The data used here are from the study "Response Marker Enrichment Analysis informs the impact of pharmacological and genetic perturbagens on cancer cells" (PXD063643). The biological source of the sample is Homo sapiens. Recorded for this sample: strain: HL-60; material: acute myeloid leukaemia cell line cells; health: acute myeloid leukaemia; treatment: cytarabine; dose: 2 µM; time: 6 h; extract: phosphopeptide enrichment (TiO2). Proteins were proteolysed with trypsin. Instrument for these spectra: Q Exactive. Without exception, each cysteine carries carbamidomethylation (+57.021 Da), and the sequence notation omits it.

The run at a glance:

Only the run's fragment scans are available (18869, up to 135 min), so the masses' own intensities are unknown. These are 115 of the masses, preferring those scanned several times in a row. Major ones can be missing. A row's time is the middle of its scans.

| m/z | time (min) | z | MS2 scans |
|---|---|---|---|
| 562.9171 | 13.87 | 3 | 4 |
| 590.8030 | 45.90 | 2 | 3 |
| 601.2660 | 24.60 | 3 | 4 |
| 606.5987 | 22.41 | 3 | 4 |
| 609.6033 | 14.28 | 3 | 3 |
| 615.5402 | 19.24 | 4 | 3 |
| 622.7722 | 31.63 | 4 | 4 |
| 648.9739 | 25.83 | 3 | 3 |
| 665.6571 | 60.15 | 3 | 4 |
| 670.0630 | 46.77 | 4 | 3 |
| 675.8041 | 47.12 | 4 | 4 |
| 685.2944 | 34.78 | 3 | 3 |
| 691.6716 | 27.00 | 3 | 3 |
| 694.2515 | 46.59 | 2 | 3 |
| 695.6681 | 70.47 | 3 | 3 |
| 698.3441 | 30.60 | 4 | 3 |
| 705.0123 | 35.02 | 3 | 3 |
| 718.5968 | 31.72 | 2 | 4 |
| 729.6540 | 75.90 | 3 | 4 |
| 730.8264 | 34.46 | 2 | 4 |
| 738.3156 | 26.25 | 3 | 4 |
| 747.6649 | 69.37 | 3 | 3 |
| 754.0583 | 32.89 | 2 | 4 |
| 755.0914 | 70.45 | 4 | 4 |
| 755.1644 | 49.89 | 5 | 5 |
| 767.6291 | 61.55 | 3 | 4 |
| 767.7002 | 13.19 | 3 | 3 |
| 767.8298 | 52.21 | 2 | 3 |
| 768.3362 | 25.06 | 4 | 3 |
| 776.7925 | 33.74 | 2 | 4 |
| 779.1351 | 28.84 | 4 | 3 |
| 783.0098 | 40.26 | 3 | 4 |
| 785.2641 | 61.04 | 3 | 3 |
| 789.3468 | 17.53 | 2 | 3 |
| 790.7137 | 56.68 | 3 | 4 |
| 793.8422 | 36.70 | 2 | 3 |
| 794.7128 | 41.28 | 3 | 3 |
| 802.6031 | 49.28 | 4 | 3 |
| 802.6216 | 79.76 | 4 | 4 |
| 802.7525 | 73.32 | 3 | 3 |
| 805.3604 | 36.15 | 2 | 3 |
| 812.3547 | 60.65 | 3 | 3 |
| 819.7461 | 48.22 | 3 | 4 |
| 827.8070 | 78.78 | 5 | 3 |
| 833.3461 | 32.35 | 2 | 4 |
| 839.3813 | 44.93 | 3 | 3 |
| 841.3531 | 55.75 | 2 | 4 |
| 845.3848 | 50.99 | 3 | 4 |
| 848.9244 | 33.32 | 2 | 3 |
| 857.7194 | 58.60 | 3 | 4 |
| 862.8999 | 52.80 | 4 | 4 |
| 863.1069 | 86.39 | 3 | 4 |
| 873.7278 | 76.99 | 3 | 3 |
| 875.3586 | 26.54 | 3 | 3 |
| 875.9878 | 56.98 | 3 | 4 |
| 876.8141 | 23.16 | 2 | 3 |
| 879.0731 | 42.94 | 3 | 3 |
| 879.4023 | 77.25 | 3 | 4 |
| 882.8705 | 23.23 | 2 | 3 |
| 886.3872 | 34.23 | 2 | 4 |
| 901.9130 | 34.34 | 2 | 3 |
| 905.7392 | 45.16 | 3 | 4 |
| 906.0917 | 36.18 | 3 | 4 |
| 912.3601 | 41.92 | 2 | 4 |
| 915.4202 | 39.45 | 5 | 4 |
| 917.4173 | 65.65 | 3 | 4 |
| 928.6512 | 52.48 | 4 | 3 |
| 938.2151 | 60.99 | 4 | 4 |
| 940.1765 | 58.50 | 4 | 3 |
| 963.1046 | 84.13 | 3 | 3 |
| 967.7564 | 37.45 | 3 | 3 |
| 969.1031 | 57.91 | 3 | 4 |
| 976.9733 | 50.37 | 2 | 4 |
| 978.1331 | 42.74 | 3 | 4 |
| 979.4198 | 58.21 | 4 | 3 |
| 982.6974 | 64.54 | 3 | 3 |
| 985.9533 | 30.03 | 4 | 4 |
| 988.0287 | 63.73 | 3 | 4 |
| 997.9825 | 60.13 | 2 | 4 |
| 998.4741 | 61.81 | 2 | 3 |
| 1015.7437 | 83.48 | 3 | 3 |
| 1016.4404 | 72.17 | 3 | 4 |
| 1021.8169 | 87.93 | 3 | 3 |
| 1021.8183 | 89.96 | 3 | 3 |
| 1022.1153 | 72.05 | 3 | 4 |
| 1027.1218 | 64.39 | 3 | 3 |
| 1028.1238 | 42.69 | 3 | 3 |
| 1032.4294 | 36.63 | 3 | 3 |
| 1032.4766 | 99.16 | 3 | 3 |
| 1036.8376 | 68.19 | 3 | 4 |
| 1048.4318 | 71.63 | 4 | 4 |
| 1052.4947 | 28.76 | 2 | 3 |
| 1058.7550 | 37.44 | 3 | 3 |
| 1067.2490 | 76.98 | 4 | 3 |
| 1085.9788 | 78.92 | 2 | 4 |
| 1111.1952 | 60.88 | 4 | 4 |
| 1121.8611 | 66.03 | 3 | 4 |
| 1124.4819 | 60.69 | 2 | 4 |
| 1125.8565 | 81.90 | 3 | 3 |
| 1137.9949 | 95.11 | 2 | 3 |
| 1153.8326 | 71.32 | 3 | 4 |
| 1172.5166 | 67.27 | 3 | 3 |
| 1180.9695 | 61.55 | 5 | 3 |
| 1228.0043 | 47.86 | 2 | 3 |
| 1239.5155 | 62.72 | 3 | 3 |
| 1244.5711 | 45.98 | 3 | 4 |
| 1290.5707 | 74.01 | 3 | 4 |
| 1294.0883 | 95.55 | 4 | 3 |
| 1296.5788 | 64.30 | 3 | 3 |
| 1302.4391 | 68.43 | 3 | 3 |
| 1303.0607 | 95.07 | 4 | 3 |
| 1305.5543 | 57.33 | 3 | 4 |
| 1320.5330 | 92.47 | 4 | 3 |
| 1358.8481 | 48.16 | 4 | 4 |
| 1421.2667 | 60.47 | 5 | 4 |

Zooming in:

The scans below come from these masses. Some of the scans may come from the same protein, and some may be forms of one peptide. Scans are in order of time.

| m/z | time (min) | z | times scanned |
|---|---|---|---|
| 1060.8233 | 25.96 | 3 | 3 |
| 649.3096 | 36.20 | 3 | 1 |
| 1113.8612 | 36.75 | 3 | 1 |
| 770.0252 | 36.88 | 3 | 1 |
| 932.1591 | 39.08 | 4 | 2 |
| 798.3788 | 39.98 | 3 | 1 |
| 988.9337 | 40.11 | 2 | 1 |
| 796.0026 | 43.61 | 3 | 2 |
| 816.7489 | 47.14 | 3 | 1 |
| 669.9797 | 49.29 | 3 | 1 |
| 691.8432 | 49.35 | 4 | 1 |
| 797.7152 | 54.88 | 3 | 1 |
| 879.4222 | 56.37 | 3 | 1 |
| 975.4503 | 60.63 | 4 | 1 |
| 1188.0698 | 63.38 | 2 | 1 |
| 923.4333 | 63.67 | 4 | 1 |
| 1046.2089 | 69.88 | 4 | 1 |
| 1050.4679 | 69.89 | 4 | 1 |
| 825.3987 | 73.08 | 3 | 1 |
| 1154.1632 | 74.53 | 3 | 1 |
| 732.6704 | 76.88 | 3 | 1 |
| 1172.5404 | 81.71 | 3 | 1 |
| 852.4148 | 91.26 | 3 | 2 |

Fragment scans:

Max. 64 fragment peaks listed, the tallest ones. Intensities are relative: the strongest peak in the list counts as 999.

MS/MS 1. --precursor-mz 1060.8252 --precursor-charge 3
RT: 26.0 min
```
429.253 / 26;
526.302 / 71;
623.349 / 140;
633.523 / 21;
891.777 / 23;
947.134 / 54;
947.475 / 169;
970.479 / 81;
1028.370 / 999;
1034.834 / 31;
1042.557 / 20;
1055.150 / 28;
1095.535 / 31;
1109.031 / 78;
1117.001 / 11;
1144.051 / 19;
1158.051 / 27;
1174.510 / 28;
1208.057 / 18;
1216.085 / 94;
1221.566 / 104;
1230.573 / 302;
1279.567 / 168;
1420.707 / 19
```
Fragment matches:
| m/z | ion |
|---|---|
| 1230.573 | b25-H3PO4²⁺ |
| 1279.567 | b25²⁺ |
| 623.349 | y6 |
| 526.302 | y5 |
| 1055.150 | prec-NH3³⁺ |
| 1174.510 | b23²⁺ |
| 429.253 | y4 |
Proposed peptide: SSS(ph)PAGETEGDREPQARPGEGTAPLPPPGQK
Conf.: 0.25
Alternative assignments: SSSPAGETEGDREPQARPGEGT(ph)APLPPPGQK, probability 0.20; SS(ph)SPAGETEGDREPQARPGEGTAPLPPPGQK, probability 0.05; S(ph)SSPAGETEGDREPQARPGEGTAPLPPPGQK, probability 0.05; another sequence or form, probability 0.45
From: Death-inducer obliterator 1 (DIDO1, Q9BTC0), if the peptide is right

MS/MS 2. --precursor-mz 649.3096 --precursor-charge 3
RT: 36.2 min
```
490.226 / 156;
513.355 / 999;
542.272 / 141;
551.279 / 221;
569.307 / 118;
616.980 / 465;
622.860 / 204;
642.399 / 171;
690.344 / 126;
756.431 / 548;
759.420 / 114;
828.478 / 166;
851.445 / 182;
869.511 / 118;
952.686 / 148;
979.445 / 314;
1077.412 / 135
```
Fragment matches:
| m/z | ion |
|---|---|
| 513.355 | y4 |
| 642.399 | y5 |
| 490.226 | b8-H3PO4²⁺ |
| 1077.412 | b8 |
Proposed peptide: FSFRS(ph)QEDLNEPIKR
Conf.: 0.45
Alternative assignments: FS(ph)FRSQEDLNEPIKR, probability 0.45
From: CLIP-associating protein 1 (CLASP1, Q7Z460)

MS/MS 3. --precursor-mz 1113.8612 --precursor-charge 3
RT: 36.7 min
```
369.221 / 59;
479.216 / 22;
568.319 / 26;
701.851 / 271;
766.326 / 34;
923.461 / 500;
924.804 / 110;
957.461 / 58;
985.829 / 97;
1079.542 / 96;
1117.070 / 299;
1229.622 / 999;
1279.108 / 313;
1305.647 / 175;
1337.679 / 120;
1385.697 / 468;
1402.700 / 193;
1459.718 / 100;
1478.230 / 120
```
Fragment matches:
| m/z | ion |
|---|---|
| 1229.622 | y24-H3PO4²⁺ |
| 923.461 | y8 |
| 1117.070 | y22-H3PO4²⁺ |
| 701.851 | y13²⁺ |
| 1402.700 | y13 |
| 1305.647 | y12 |
| 1459.718 | y14 |
| 1079.542 | y10 |
| 369.221 | y3 |
| 766.326 | b9-H2O |
| 568.319 | y5 |
Proposed peptide: GTEPSPGGTPQPSRPVS(ph)PAGPPEGVPEEAQPPR
Conf.: 0.75
Alternative assignments: GTEPSPGGTPQPS(ph)RPVSPAGPPEGVPEEAQPPR, probability 0.15
From: B-cell CLL/lymphoma 7 protein family member C (BCL7C, Q8WUZ0)

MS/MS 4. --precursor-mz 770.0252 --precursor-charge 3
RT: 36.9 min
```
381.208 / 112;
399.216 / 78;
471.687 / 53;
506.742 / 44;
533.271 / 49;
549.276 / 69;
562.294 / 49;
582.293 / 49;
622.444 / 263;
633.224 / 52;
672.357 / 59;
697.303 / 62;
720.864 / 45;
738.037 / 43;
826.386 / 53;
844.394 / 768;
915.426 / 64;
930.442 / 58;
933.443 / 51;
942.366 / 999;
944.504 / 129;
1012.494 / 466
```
Fragment matches:
| m/z | ion |
|---|---|
| 844.394 | y7 |
| 1012.494 | y9 |
| 915.426 | y8 |
| 826.386 | y7-H2O |
| 582.293 | y5 |
| 506.742 | y9²⁺ |
Proposed peptide: WKELSKEDLS(ph)PAFDHSPNK
Conf.: 0.50
Alternative assignments: WKELS(ph)KEDLSPAFDHSPNK, probability 0.10; another sequence or form, probability 0.40
From: Tyrosine-protein phosphatase non-receptor type 2 (PTPN2, P17706), if the peptide is right

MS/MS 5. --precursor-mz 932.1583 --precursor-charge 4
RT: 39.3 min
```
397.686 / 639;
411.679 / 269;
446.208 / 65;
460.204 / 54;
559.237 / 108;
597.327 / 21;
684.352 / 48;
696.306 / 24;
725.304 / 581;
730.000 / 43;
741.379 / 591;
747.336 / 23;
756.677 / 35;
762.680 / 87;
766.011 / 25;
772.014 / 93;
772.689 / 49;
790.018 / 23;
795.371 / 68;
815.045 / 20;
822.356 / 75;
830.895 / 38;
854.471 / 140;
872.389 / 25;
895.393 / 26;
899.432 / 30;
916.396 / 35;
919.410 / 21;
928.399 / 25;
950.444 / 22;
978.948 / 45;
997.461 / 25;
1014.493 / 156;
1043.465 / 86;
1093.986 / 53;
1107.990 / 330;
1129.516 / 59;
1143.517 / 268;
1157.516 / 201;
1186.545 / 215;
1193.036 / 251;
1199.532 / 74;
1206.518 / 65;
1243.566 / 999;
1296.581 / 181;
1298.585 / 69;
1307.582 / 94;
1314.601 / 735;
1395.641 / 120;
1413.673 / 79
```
Fragment matches: -
Proposed peptide: unidentified

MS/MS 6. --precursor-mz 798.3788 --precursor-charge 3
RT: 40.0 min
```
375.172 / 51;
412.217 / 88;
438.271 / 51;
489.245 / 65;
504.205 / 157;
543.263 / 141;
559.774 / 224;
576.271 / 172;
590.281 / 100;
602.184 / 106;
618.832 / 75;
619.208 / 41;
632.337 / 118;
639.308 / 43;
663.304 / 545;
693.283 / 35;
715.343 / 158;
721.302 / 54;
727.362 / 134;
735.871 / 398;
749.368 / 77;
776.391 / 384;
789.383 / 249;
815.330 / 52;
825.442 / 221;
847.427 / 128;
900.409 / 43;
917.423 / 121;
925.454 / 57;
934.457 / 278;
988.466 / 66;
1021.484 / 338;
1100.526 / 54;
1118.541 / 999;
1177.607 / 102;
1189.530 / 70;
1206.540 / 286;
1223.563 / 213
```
Fragment matches:
| m/z | ion |
|---|---|
| 1118.541 | y11 |
| 663.304 | y6 |
| 735.871 | y15²⁺ |
| 776.391 | y7 |
| 1021.484 | y10 |
| 934.457 | y9 |
| 559.774 | y11²⁺ |
| 825.442 | b8-H3PO4 |
| 576.271 | y5 |
| 727.362 | y15-NH3²⁺ |
| 847.427 | y8 |
| 917.423 | y9-NH3 |
| 1177.607 | b12-H3PO4 |
| 489.245 | y4 |
| 1100.526 | y11-H2O |
Proposed peptide: IATQS(ph)QITPPGTPSSALSSGEQR
Conf.: 0.40
Alternative assignments: IATQSQIT(ph)PPGTPSSALSSGEQR, probability 0.35; IAT(ph)QSQITPPGTPSSALSSGEQR, probability 0.15
From: Spindle and centriole-associated protein 1 (SPICE1, Q8N0Z3)

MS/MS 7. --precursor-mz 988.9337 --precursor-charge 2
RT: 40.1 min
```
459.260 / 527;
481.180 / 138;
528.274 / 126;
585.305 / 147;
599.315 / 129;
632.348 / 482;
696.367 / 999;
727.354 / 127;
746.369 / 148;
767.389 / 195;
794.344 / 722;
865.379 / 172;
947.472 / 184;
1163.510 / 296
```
Fragment matches:
| m/z | ion |
|---|---|
| 696.367 | y7-H3PO4 |
| 794.344 | y7 |
| 459.260 | y4 |
| 1163.510 | y11-H3PO4 |
| 865.379 | y8 |
| 599.315 | y6-H3PO4 |
| 528.274 | y5-H3PO4 |
Proposed peptide: VLDTSSLT(ph)QSAPAS(ph)PTNK
Conf.: 0.55
Alternative assignments: VLDTSS(ph)LTQSAPAS(ph)PTNK, probability 0.10; VLDTSSLTQS(ph)APAS(ph)PTNK, probability 0.10; VLDTS(ph)SLTQSAPAS(ph)PTNK, probability 0.05; another sequence or form, probability 0.20
From: Regulatory-associated protein of mTOR (RPTOR, Q8N122)

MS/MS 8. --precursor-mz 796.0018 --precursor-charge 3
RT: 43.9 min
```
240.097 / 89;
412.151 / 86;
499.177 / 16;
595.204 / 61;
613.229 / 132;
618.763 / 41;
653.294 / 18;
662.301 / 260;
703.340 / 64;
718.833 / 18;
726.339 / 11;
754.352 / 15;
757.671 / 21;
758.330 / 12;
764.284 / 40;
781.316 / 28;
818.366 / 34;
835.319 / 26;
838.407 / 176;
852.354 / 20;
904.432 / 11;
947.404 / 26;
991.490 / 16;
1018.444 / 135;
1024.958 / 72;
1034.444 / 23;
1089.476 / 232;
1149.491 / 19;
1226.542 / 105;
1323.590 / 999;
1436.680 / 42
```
Fragment matches:
| m/z | ion |
|---|---|
| 1323.590 | y12 |
| 662.301 | y12²⁺ |
| 1089.476 | y10 |
| 838.407 | y16²⁺ |
| 1018.444 | y9 |
| 613.229 | b6-H3PO4 |
| 1226.542 | y11 |
| 240.097 | b2-H3PO4 |
| 412.151 | b4-H3PO4 |
| 1024.958 | y20²⁺ |
| 703.340 | y6 |
| 1436.680 | y13 |
| 818.366 | y7 |
| 781.316 | b8-H3PO4 |
| 947.404 | y8 |
| 852.354 | b9-H3PO4 |
| 718.833 | y13²⁺ |
| 653.294 | y12-H2O²⁺ |
| 499.177 | b5-H3PO4 |
| 754.352 | y14²⁺ |
Proposed peptide: (ac)-S(ph)QGDSNPAAIPHAAEDIQGDDR
Conf.: 0.90
Alternative assignments: (ac)-SQGDS(ph)NPAAIPHAAEDIQGDDR, probability 0.10
From: Platelet-activating factor acetylhydrolase IB subunit alpha2 (PAFAH1B2, P68402)

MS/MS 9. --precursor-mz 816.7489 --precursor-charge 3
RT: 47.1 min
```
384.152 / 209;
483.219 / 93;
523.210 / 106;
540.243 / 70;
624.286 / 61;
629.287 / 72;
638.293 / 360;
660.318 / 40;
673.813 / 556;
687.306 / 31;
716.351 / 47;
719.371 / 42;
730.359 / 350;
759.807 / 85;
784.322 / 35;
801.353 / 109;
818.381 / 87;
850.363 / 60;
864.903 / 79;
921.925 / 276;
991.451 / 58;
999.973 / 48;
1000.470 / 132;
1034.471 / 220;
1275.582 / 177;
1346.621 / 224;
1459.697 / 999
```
Fragment matches:
| m/z | ion |
|---|---|
| 1459.697 | y12 |
| 673.813 | y11²⁺ |
| 638.293 | y10²⁺ |
| 730.359 | y12²⁺ |
| 1346.621 | y11 |
| 1275.582 | y10 |
| 629.287 | y10-H2O²⁺ |
Proposed peptide: IVYVAPM(ox)KALAAEMTDYFSRR
Conf.: 0.60
Alternative assignments: another sequence or form, probability 0.40
From: Activating signal cointegrator 1 complex subunit 3 (ASCC3, Q8N3C0), if the peptide is right

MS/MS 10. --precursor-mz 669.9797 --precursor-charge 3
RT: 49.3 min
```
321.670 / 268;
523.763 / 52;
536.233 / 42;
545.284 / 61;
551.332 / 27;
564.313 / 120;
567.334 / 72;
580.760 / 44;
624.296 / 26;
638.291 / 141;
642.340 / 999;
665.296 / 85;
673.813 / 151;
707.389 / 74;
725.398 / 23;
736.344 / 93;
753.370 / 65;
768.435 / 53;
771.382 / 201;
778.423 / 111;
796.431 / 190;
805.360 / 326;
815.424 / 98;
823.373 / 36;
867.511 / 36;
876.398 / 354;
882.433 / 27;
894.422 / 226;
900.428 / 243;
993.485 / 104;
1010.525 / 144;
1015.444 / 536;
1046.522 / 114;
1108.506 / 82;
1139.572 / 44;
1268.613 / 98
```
Fragment matches:
| m/z | ion |
|---|---|
| 642.340 | y5 |
| 1015.444 | y8 |
| 876.398 | b8-H2O |
| 805.360 | b7-H2O |
| 321.670 | y5²⁺ |
| 900.428 | y7 |
| 894.422 | b8 |
| 771.382 | y6 |
| 796.431 | b8-H3PO4 |
| 1010.525 | b10-H3PO4 |
| 993.485 | b9 |
| 1268.613 | b12-H3PO4 |
| 736.344 | b6 |
| 665.296 | b5 |
| 1108.506 | b10 |
| 567.334 | b5-H3PO4 |
| 753.370 | y6-H2O |
| 545.284 | y4 |
| 1139.572 | b11-H3PO4 |
| 823.373 | b7 |
| 725.398 | b7-H3PO4 |
Proposed peptide: RLS(ph)LDASAVDEEPCLPR
Conf.: 0.99
Alternative assignments: none
From: Rho guanine nucleotide exchange factor 18 (ARHGEF18, Q6ZSZ5)

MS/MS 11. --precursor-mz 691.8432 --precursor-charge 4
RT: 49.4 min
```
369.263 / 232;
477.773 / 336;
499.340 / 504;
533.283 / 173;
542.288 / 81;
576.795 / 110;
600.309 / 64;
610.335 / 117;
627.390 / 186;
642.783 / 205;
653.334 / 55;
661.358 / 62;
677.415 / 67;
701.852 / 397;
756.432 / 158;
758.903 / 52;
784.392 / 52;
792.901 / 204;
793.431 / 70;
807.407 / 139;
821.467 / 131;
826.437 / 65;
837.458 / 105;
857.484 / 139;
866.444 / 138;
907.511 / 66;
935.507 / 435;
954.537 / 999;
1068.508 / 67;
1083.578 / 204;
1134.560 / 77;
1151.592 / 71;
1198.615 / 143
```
Fragment matches:
| m/z | ion |
|---|---|
| 954.537 | y8 |
| 499.340 | y4 |
| 935.507 | b10 |
| 701.852 | y12²⁺ |
| 477.773 | y8²⁺ |
| 369.263 | b3 |
| 1083.578 | y9 |
| 792.901 | y14-H3PO4²⁺ |
| 627.390 | y5 |
| 533.283 | b11-NH3²⁺ |
| 756.432 | y6 |
| 1198.615 | y10 |
| 857.484 | y7 |
| 866.444 | y15-H3PO4²⁺ |
| 821.467 | b9 |
| 542.288 | y9²⁺ |
| 1151.592 | b12-H3PO4 |
| 677.415 | b7 |
| 907.511 | a10 |
| 661.358 | b14-H3PO4²⁺ |
Proposed peptide: VLRPPGGGSNFS(ph)LGFDEPTEQPVRK
Conf.: 0.99
Alternative assignments: none
From: Jupiter microtubule associated homolog 1 (JPT1, Q9UK76)

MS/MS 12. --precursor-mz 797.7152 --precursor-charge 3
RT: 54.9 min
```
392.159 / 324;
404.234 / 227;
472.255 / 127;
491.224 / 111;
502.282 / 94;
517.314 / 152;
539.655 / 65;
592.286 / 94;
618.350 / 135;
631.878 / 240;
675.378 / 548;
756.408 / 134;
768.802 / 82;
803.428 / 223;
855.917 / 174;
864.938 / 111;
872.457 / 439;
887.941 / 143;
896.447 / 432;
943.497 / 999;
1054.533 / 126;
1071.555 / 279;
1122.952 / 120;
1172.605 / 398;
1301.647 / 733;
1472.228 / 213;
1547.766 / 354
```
Fragment matches:
| m/z | ion |
|---|---|
| 675.378 | y6 |
| 872.457 | y8-H3PO4 |
| 1547.766 | y14-H3PO4 |
| 392.159 | int PM(ox)F |
| 803.428 | y7 |
| 618.350 | y5 |
| 491.224 | int PM(ox)FV |
| 502.282 | b5 |
Proposed peptide: STVLTPM(ox)FVETQAS(ph)QGTLQTR
Conf.: 0.99
Alternative assignments: none
From: DNA-dependent protein kinase catalytic subunit (PRKDC, P78527)

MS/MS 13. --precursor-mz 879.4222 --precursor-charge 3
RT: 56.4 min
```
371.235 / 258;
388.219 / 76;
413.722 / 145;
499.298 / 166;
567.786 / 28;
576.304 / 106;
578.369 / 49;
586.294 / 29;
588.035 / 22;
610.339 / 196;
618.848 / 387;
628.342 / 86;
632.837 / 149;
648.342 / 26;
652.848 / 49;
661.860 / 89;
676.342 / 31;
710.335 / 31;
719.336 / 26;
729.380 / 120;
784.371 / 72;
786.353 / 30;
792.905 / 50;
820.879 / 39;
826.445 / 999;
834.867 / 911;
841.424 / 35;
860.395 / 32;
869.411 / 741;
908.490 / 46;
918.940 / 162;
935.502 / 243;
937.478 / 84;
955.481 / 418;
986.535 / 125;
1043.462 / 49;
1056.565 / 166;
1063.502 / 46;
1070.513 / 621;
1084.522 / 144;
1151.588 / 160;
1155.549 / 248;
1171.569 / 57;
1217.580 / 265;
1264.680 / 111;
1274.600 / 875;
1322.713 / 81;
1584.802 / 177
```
Compared with scan 11, the neutral mass is about 128.10 Da lighter. Recurring here: that scan's b10. Moved by the same mass: that scan's y4 to 371.235 (y3 here), y5 to 499.298 (y4 here), y6 to 628.342 (y5 here), y7 to 729.380 (y6 here), y8 to 826.445 (y7 here).
Fragment matches:
| m/z | ion |
|---|---|
| 826.445 | y7 |
| 1274.600 | y11 |
| 1070.513 | y9 |
| 955.481 | y8 |
| 1217.580 | y10 |
| 371.235 | y3 |
| 935.502 | b10 |
| 610.339 | y5-H2O |
| 499.298 | y4 |
| 1151.588 | b12-H3PO4 |
| 632.837 | b13-H3PO4²⁺ |
| 413.722 | y7²⁺ |
| 1084.522 | b21-H3PO4²⁺ |
| 729.380 | y6 |
| 1264.680 | b13-H3PO4 |
| 576.304 | b12-H3PO4²⁺ |
| 628.342 | y5 |
| 937.478 | y8-H2O |
| 710.335 | b14²⁺ |
Proposed peptide: VLRPPGGGSNFS(ph)LGFDEPTEQPVR
Conf.: 0.70
Alternative assignments: VLRPPGGGS(ph)NFSLGFDEPTEQPVR, probability 0.15
From: Jupiter microtubule associated homolog 1 (JPT1, Q9UK76)

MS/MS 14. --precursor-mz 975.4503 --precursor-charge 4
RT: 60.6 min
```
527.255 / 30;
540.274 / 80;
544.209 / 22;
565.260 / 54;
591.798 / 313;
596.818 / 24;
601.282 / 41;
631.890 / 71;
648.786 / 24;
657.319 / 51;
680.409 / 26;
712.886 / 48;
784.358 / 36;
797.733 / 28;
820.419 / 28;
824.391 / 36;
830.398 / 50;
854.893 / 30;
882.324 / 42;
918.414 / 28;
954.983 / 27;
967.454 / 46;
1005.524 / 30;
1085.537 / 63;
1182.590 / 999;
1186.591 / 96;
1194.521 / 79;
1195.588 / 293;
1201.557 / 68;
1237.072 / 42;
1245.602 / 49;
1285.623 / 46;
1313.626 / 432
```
Fragment matches:
| m/z | ion |
|---|---|
| 1182.590 | y12 |
| 1313.626 | b11 |
| 591.798 | y12²⁺ |
| 1085.537 | y11 |
| 565.260 | b9²⁺ |
| 657.319 | b11²⁺ |
| 820.419 | y16²⁺ |
Proposed peptide: KHNLFEDNMALPSES(ph)VS(ph)SLTDLKPPTGSNQASPAR
Conf.: 0.10
Alternative assignments: KHNLFEDNMALPSES(ph)VSS(ph)LTDLKPPTGSNQASPAR, probability 0.10; KHNLFEDNMALPS(ph)ESVS(ph)SLTDLKPPTGSNQASPAR, probability 0.10; KHNLFEDNMALPS(ph)ESVSS(ph)LTDLKPPTGSNQASPAR, probability 0.10; another sequence or form, probability 0.60
From: Protein Niban 1 (NIBAN1, Q9BZQ8), if the peptide is right

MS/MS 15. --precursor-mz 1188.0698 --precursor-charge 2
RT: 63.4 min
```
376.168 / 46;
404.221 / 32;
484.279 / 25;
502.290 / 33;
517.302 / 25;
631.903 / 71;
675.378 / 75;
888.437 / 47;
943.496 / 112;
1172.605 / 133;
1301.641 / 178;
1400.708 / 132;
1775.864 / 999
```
Fragment matches:
| m/z | ion |
|---|---|
| 1775.864 | y16-H3PO4 |
| 1301.641 | y12-H3PO4 |
| 1172.605 | y11-H3PO4 |
| 1400.708 | y13-H3PO4 |
| 943.496 | y9-H3PO4 |
| 675.378 | y6 |
| 888.437 | y16-H3PO4²⁺ |
| 376.168 | int PMF |
| 502.290 | b5 |
| 404.221 | y3 |
| 484.279 | b5-H2O |
| 517.302 | y4 |
Proposed peptide: STVLTPMFVETQAS(ph)QGTLQTR
Conf.: 0.80
Alternative assignments: STVLTPMFVET(ph)QASQGTLQTR, probability 0.05; another sequence or form, probability 0.15
From: DNA-dependent protein kinase catalytic subunit (PRKDC, P78527)

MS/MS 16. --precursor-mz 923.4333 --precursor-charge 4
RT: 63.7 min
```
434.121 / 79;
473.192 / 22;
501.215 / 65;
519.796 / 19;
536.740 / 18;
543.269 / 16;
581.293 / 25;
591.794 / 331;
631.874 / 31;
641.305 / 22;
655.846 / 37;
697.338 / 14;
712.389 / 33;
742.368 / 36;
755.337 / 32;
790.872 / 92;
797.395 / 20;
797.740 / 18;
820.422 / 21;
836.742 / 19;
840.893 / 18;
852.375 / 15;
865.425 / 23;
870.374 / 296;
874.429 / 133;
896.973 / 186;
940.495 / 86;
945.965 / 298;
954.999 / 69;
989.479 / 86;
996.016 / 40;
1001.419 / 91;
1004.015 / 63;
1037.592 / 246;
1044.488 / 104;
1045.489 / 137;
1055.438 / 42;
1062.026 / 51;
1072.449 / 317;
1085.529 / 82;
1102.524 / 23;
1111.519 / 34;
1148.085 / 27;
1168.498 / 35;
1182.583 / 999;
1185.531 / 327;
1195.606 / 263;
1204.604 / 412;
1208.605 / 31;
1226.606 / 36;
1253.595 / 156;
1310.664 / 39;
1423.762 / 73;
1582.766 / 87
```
Fragment matches:
| m/z | ion |
|---|---|
| 1182.583 | y12 |
| 1204.604 | y24-H3PO4²⁺ |
| 591.794 | y12²⁺ |
| 1185.531 | b10 |
| 1072.449 | b9 |
| 870.374 | b7 |
| 1253.595 | y24²⁺ |
| 1001.419 | b8 |
| 1085.529 | y11 |
| 1423.762 | y14 |
| 954.999 | y19-H3PO4²⁺ |
| 501.215 | b8²⁺ |
| 1055.438 | b9-NH3 |
| 1310.664 | y13 |
| 655.846 | y13²⁺ |
| 1168.498 | b10-NH3 |
| 712.389 | y14²⁺ |
| 641.305 | b5 |
| 820.422 | y16²⁺ |
| 543.269 | y11²⁺ |
| 852.375 | b7-H2O |
Proposed peptide: HNLFEDNMALPSESVS(ph)SLTDLKPPTGSNQASPAR
Conf.: 0.35
Alternative assignments: HNLFEDNMALPSESVSS(ph)LTDLKPPTGSNQASPAR, probability 0.35; HNLFEDNMALPSES(ph)VSSLTDLKPPTGSNQASPAR, probability 0.10; HNLFEDNMALPS(ph)ESVSSLTDLKPPTGSNQASPAR, probability 0.05
From: Protein Niban 1 (NIBAN1, Q9BZQ8)

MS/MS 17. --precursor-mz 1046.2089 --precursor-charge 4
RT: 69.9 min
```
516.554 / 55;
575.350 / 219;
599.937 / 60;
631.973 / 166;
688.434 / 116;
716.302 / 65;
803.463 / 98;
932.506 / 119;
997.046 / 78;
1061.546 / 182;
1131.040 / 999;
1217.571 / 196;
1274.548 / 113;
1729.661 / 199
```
Fragment matches:
| m/z | ion |
|---|---|
| 1131.040 | y19²⁺ |
| 575.350 | y5 |
| 1061.546 | y9 |
| 932.506 | y8 |
| 688.434 | y6 |
| 803.463 | y7 |
| 716.302 | int PSDRME |
Proposed peptide: LT(ph)PLPEDNSMNVDQDGDPSDRMEVQEQEEDISSLIR
Conf.: 0.40
Alternative assignments: LTPLPEDNS(ph)MNVDQDGDPSDRMEVQEQEEDISSLIR, probability 0.20; another sequence or form, probability 0.40
From: DNA-dependent protein kinase catalytic subunit (PRKDC, P78527), if the peptide is right

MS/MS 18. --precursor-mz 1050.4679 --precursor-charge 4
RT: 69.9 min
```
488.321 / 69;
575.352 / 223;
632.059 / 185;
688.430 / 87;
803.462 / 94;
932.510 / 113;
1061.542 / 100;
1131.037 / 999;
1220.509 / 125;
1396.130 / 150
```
Fragment matches:
| m/z | ion |
|---|---|
| 1131.037 | y19²⁺ |
| 575.352 | y5 |
| 1396.130 | y24²⁺ |
| 932.510 | y8 |
| 1061.542 | y9 |
| 803.462 | y7 |
| 688.430 | y6 |
| 488.321 | y4 |
Proposed peptide: LT(ph)PLPEDNSM(ox)NVDQDGDPSDRMEVQEQEEDISSLIR at M+1
Conf.: 0.35
Alternative assignments: LTPLPEDNS(ph)M(ox)NVDQDGDPSDRMEVQEQEEDISSLIR at M+1, probability 0.15; another sequence or form, probability 0.50
From: DNA-dependent protein kinase catalytic subunit (PRKDC, P78527), if the peptide is right

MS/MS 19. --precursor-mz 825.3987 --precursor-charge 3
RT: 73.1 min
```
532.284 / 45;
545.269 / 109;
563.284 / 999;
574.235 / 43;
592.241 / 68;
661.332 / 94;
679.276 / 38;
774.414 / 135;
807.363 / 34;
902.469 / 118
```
Fragment matches:
| m/z | ion |
|---|---|
| 774.414 | y6 |
| 902.469 | y7 |
| 661.332 | y5 |
| 532.284 | y4 |
Proposed peptide: INNEIDQLMNQMQQIETQQR
Conf.: 0.60
Alternative assignments: another sequence or form, probability 0.40
From: Structural maintenance of chromosomes protein 3 (SMC3, Q9UQE7), if the peptide is right

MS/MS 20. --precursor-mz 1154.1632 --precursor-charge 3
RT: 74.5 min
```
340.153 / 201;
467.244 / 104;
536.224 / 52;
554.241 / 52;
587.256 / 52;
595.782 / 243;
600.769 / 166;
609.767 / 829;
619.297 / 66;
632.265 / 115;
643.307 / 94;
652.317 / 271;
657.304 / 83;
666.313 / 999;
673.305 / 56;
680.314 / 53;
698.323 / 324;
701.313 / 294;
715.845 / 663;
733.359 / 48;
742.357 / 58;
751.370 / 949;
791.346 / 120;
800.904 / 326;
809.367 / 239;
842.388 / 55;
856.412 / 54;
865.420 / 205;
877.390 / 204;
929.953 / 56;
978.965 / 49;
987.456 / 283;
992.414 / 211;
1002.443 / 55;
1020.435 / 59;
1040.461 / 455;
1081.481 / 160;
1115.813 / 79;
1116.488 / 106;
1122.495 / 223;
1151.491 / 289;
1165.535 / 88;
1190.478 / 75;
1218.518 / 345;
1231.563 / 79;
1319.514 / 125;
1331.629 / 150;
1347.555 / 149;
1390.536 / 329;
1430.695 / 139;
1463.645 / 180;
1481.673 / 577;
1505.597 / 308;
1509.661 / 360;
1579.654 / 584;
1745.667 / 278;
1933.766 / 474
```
Fragment matches:
| m/z | ion |
|---|---|
| 1579.654 | b30²⁺ |
| 1509.661 | y28²⁺ |
| 1319.514 | b13-H2O |
Proposed peptide: FAS(ph)GNTVADGYSSSDSFTSDPEQIGSNVTRQR
Conf.: 0.20
Alternative assignments: CPVFAFQSSDTESDELSEVLQDS(ph)CFLQIK at M+1, probability 0.10; another sequence or form, probability 0.70

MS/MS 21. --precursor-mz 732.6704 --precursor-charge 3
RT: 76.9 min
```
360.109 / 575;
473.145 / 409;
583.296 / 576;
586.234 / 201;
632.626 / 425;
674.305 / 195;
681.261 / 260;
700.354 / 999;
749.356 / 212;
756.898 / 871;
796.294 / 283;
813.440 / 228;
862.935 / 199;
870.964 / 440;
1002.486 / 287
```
Fragment matches:
| m/z | ion |
|---|---|
| 700.354 | y13-H3PO4²⁺ |
| 756.898 | y14-H3PO4²⁺ |
| 583.296 | y6-H3PO4 |
| 870.964 | y16-H3PO4²⁺ |
| 473.145 | b4 |
| 1002.486 | b8 |
| 796.294 | y7 |
| 681.261 | y6 |
| 813.440 | y15-H3PO4²⁺ |
| 749.356 | y13²⁺ |
| 586.234 | b5 |
Proposed peptide: (ac)-ADEDLIFRLEGVDGGQS(ph)PR
Conf.: 0.90
Alternative assignments: none
From: Eukaryotic elongation factor 2 kinase (EEF2K, O00418)

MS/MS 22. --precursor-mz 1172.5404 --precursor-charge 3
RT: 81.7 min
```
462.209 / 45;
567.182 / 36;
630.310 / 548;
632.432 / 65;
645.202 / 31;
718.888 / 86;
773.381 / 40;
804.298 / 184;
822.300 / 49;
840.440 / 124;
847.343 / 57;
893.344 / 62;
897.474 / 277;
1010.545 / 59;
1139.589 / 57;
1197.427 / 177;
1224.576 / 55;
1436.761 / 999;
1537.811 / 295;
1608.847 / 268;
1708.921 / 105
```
Fragment matches:
| m/z | ion |
|---|---|
| 1436.761 | y14 |
| 630.310 | y6 |
| 1537.811 | y15 |
| 897.474 | y9 |
| 1608.847 | y16 |
| 840.440 | y8 |
| 718.888 | y14²⁺ |
| 1010.545 | y10 |
| 1139.589 | y11 |
Proposed peptide: CGEASPPSAACGS(ph)PASQLVATPSLELGPIPAGEEK
Conf.: 0.25
Alternative assignments: CGEAS(ph)PPSAACGSPASQLVATPSLELGPIPAGEEK, probability 0.20; CGEASPPSAACGSPAS(ph)QLVATPSLELGPIPAGEEK, probability 0.05; CGEASPPS(ph)AACGSPASQLVATPSLELGPIPAGEEK, probability 0.05; another sequence or form, probability 0.45
From: Microtubule-associated protein 1S (MAP1S, Q66K74), if the peptide is right

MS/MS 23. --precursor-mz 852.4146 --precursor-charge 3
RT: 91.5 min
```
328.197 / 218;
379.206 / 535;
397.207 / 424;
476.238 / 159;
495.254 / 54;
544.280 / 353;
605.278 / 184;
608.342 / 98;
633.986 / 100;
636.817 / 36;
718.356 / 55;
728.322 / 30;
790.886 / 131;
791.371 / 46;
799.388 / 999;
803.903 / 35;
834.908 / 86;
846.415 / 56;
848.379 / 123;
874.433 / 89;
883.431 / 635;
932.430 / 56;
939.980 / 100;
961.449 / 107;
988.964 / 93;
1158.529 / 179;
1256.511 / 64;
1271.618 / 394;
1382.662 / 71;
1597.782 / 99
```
Fragment matches: -
Proposed peptide: unassigned

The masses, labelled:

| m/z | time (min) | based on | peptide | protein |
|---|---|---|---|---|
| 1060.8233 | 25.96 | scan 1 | SSS(ph)PAGETEGDREPQARPGEGTAPLPPPGQK (only a guess) | DIDO1, if the peptide is right |
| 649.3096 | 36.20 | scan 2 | FSFRS(ph)QEDLNEPIKR (site uncertain) | CLASP1 |
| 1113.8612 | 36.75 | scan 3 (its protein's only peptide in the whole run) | GTEPSPGGTPQPSRPVS(ph)PAGPPEGVPEEAQPPR (site uncertain) | BCL7C (rests on one peptide) |
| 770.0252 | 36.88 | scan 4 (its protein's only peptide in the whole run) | WKELSKEDLS(ph)PAFDHSPNK (uncertain) | PTPN2, if the peptide is right (rests on one peptide) |
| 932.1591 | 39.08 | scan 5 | no label | - |
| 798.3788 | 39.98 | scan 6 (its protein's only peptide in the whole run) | IATQS(ph)QITPPGTPSSALSSGEQR (site uncertain) | SPICE1 (rests on one peptide) |
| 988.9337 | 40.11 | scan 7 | VLDTSSLT(ph)QSAPAS(ph)PTNK (site uncertain) | RPTOR |
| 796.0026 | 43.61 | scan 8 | (ac)-S(ph)QGDSNPAAIPHAAEDIQGDDR (site uncertain) | PAFAH1B2 |
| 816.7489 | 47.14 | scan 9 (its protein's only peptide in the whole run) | IVYVAPM(ox)KALAAEMTDYFSRR (uncertain) | ASCC3, if the peptide is right (rests on one peptide) |
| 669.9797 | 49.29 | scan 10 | RLS(ph)LDASAVDEEPCLPR | ARHGEF18 |
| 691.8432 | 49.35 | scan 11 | VLRPPGGGSNFS(ph)LGFDEPTEQPVRK | JPT1 |
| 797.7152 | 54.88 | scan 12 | STVLTPM(ox)FVETQAS(ph)QGTLQTR | PRKDC |
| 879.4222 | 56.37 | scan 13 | VLRPPGGGSNFS(ph)LGFDEPTEQPVR (site uncertain) | JPT1 |
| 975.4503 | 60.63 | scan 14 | KHNLFEDNMALPSES(ph)VS(ph)SLTDLKPPTGSNQASPAR (only a guess) | NIBAN1, if the peptide is right |
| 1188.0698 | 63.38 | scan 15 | STVLTPMFVETQAS(ph)QGTLQTR (site uncertain) | PRKDC |
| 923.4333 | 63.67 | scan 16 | HNLFEDNMALPSESVS(ph)SLTDLKPPTGSNQASPAR (site uncertain) | NIBAN1 |
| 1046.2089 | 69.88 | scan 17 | LT(ph)PLPEDNSMNVDQDGDPSDRMEVQEQEEDISSLIR (only a guess) | PRKDC, if the peptide is right |
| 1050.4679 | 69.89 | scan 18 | LT(ph)PLPEDNSM(ox)NVDQDGDPSDRMEVQEQEEDISSLIR at M+1 (only a guess) | PRKDC, if the peptide is right |
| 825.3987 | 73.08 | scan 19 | INNEIDQLMNQMQQIETQQR (uncertain) | SMC3, if the peptide is right |
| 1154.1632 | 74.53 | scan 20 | FAS(ph)GNTVADGYSSSDSFTSDPEQIGSNVTRQR (only a guess) | - |
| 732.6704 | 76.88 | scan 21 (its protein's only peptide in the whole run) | (ac)-ADEDLIFRLEGVDGGQS(ph)PR | EEF2K (rests on one peptide) |
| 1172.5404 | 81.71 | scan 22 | CGEASPPSAACGS(ph)PASQLVATPSLELGPIPAGEEK (only a guess) | MAP1S, if the peptide is right |
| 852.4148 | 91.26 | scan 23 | no label | - |

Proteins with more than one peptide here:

- Scans 11 and 13: 2 peptides of Jupiter microtubule associated homolog 1 (JPT1, Q9UK76). These scans cover residues 20-44 of its 154 residues.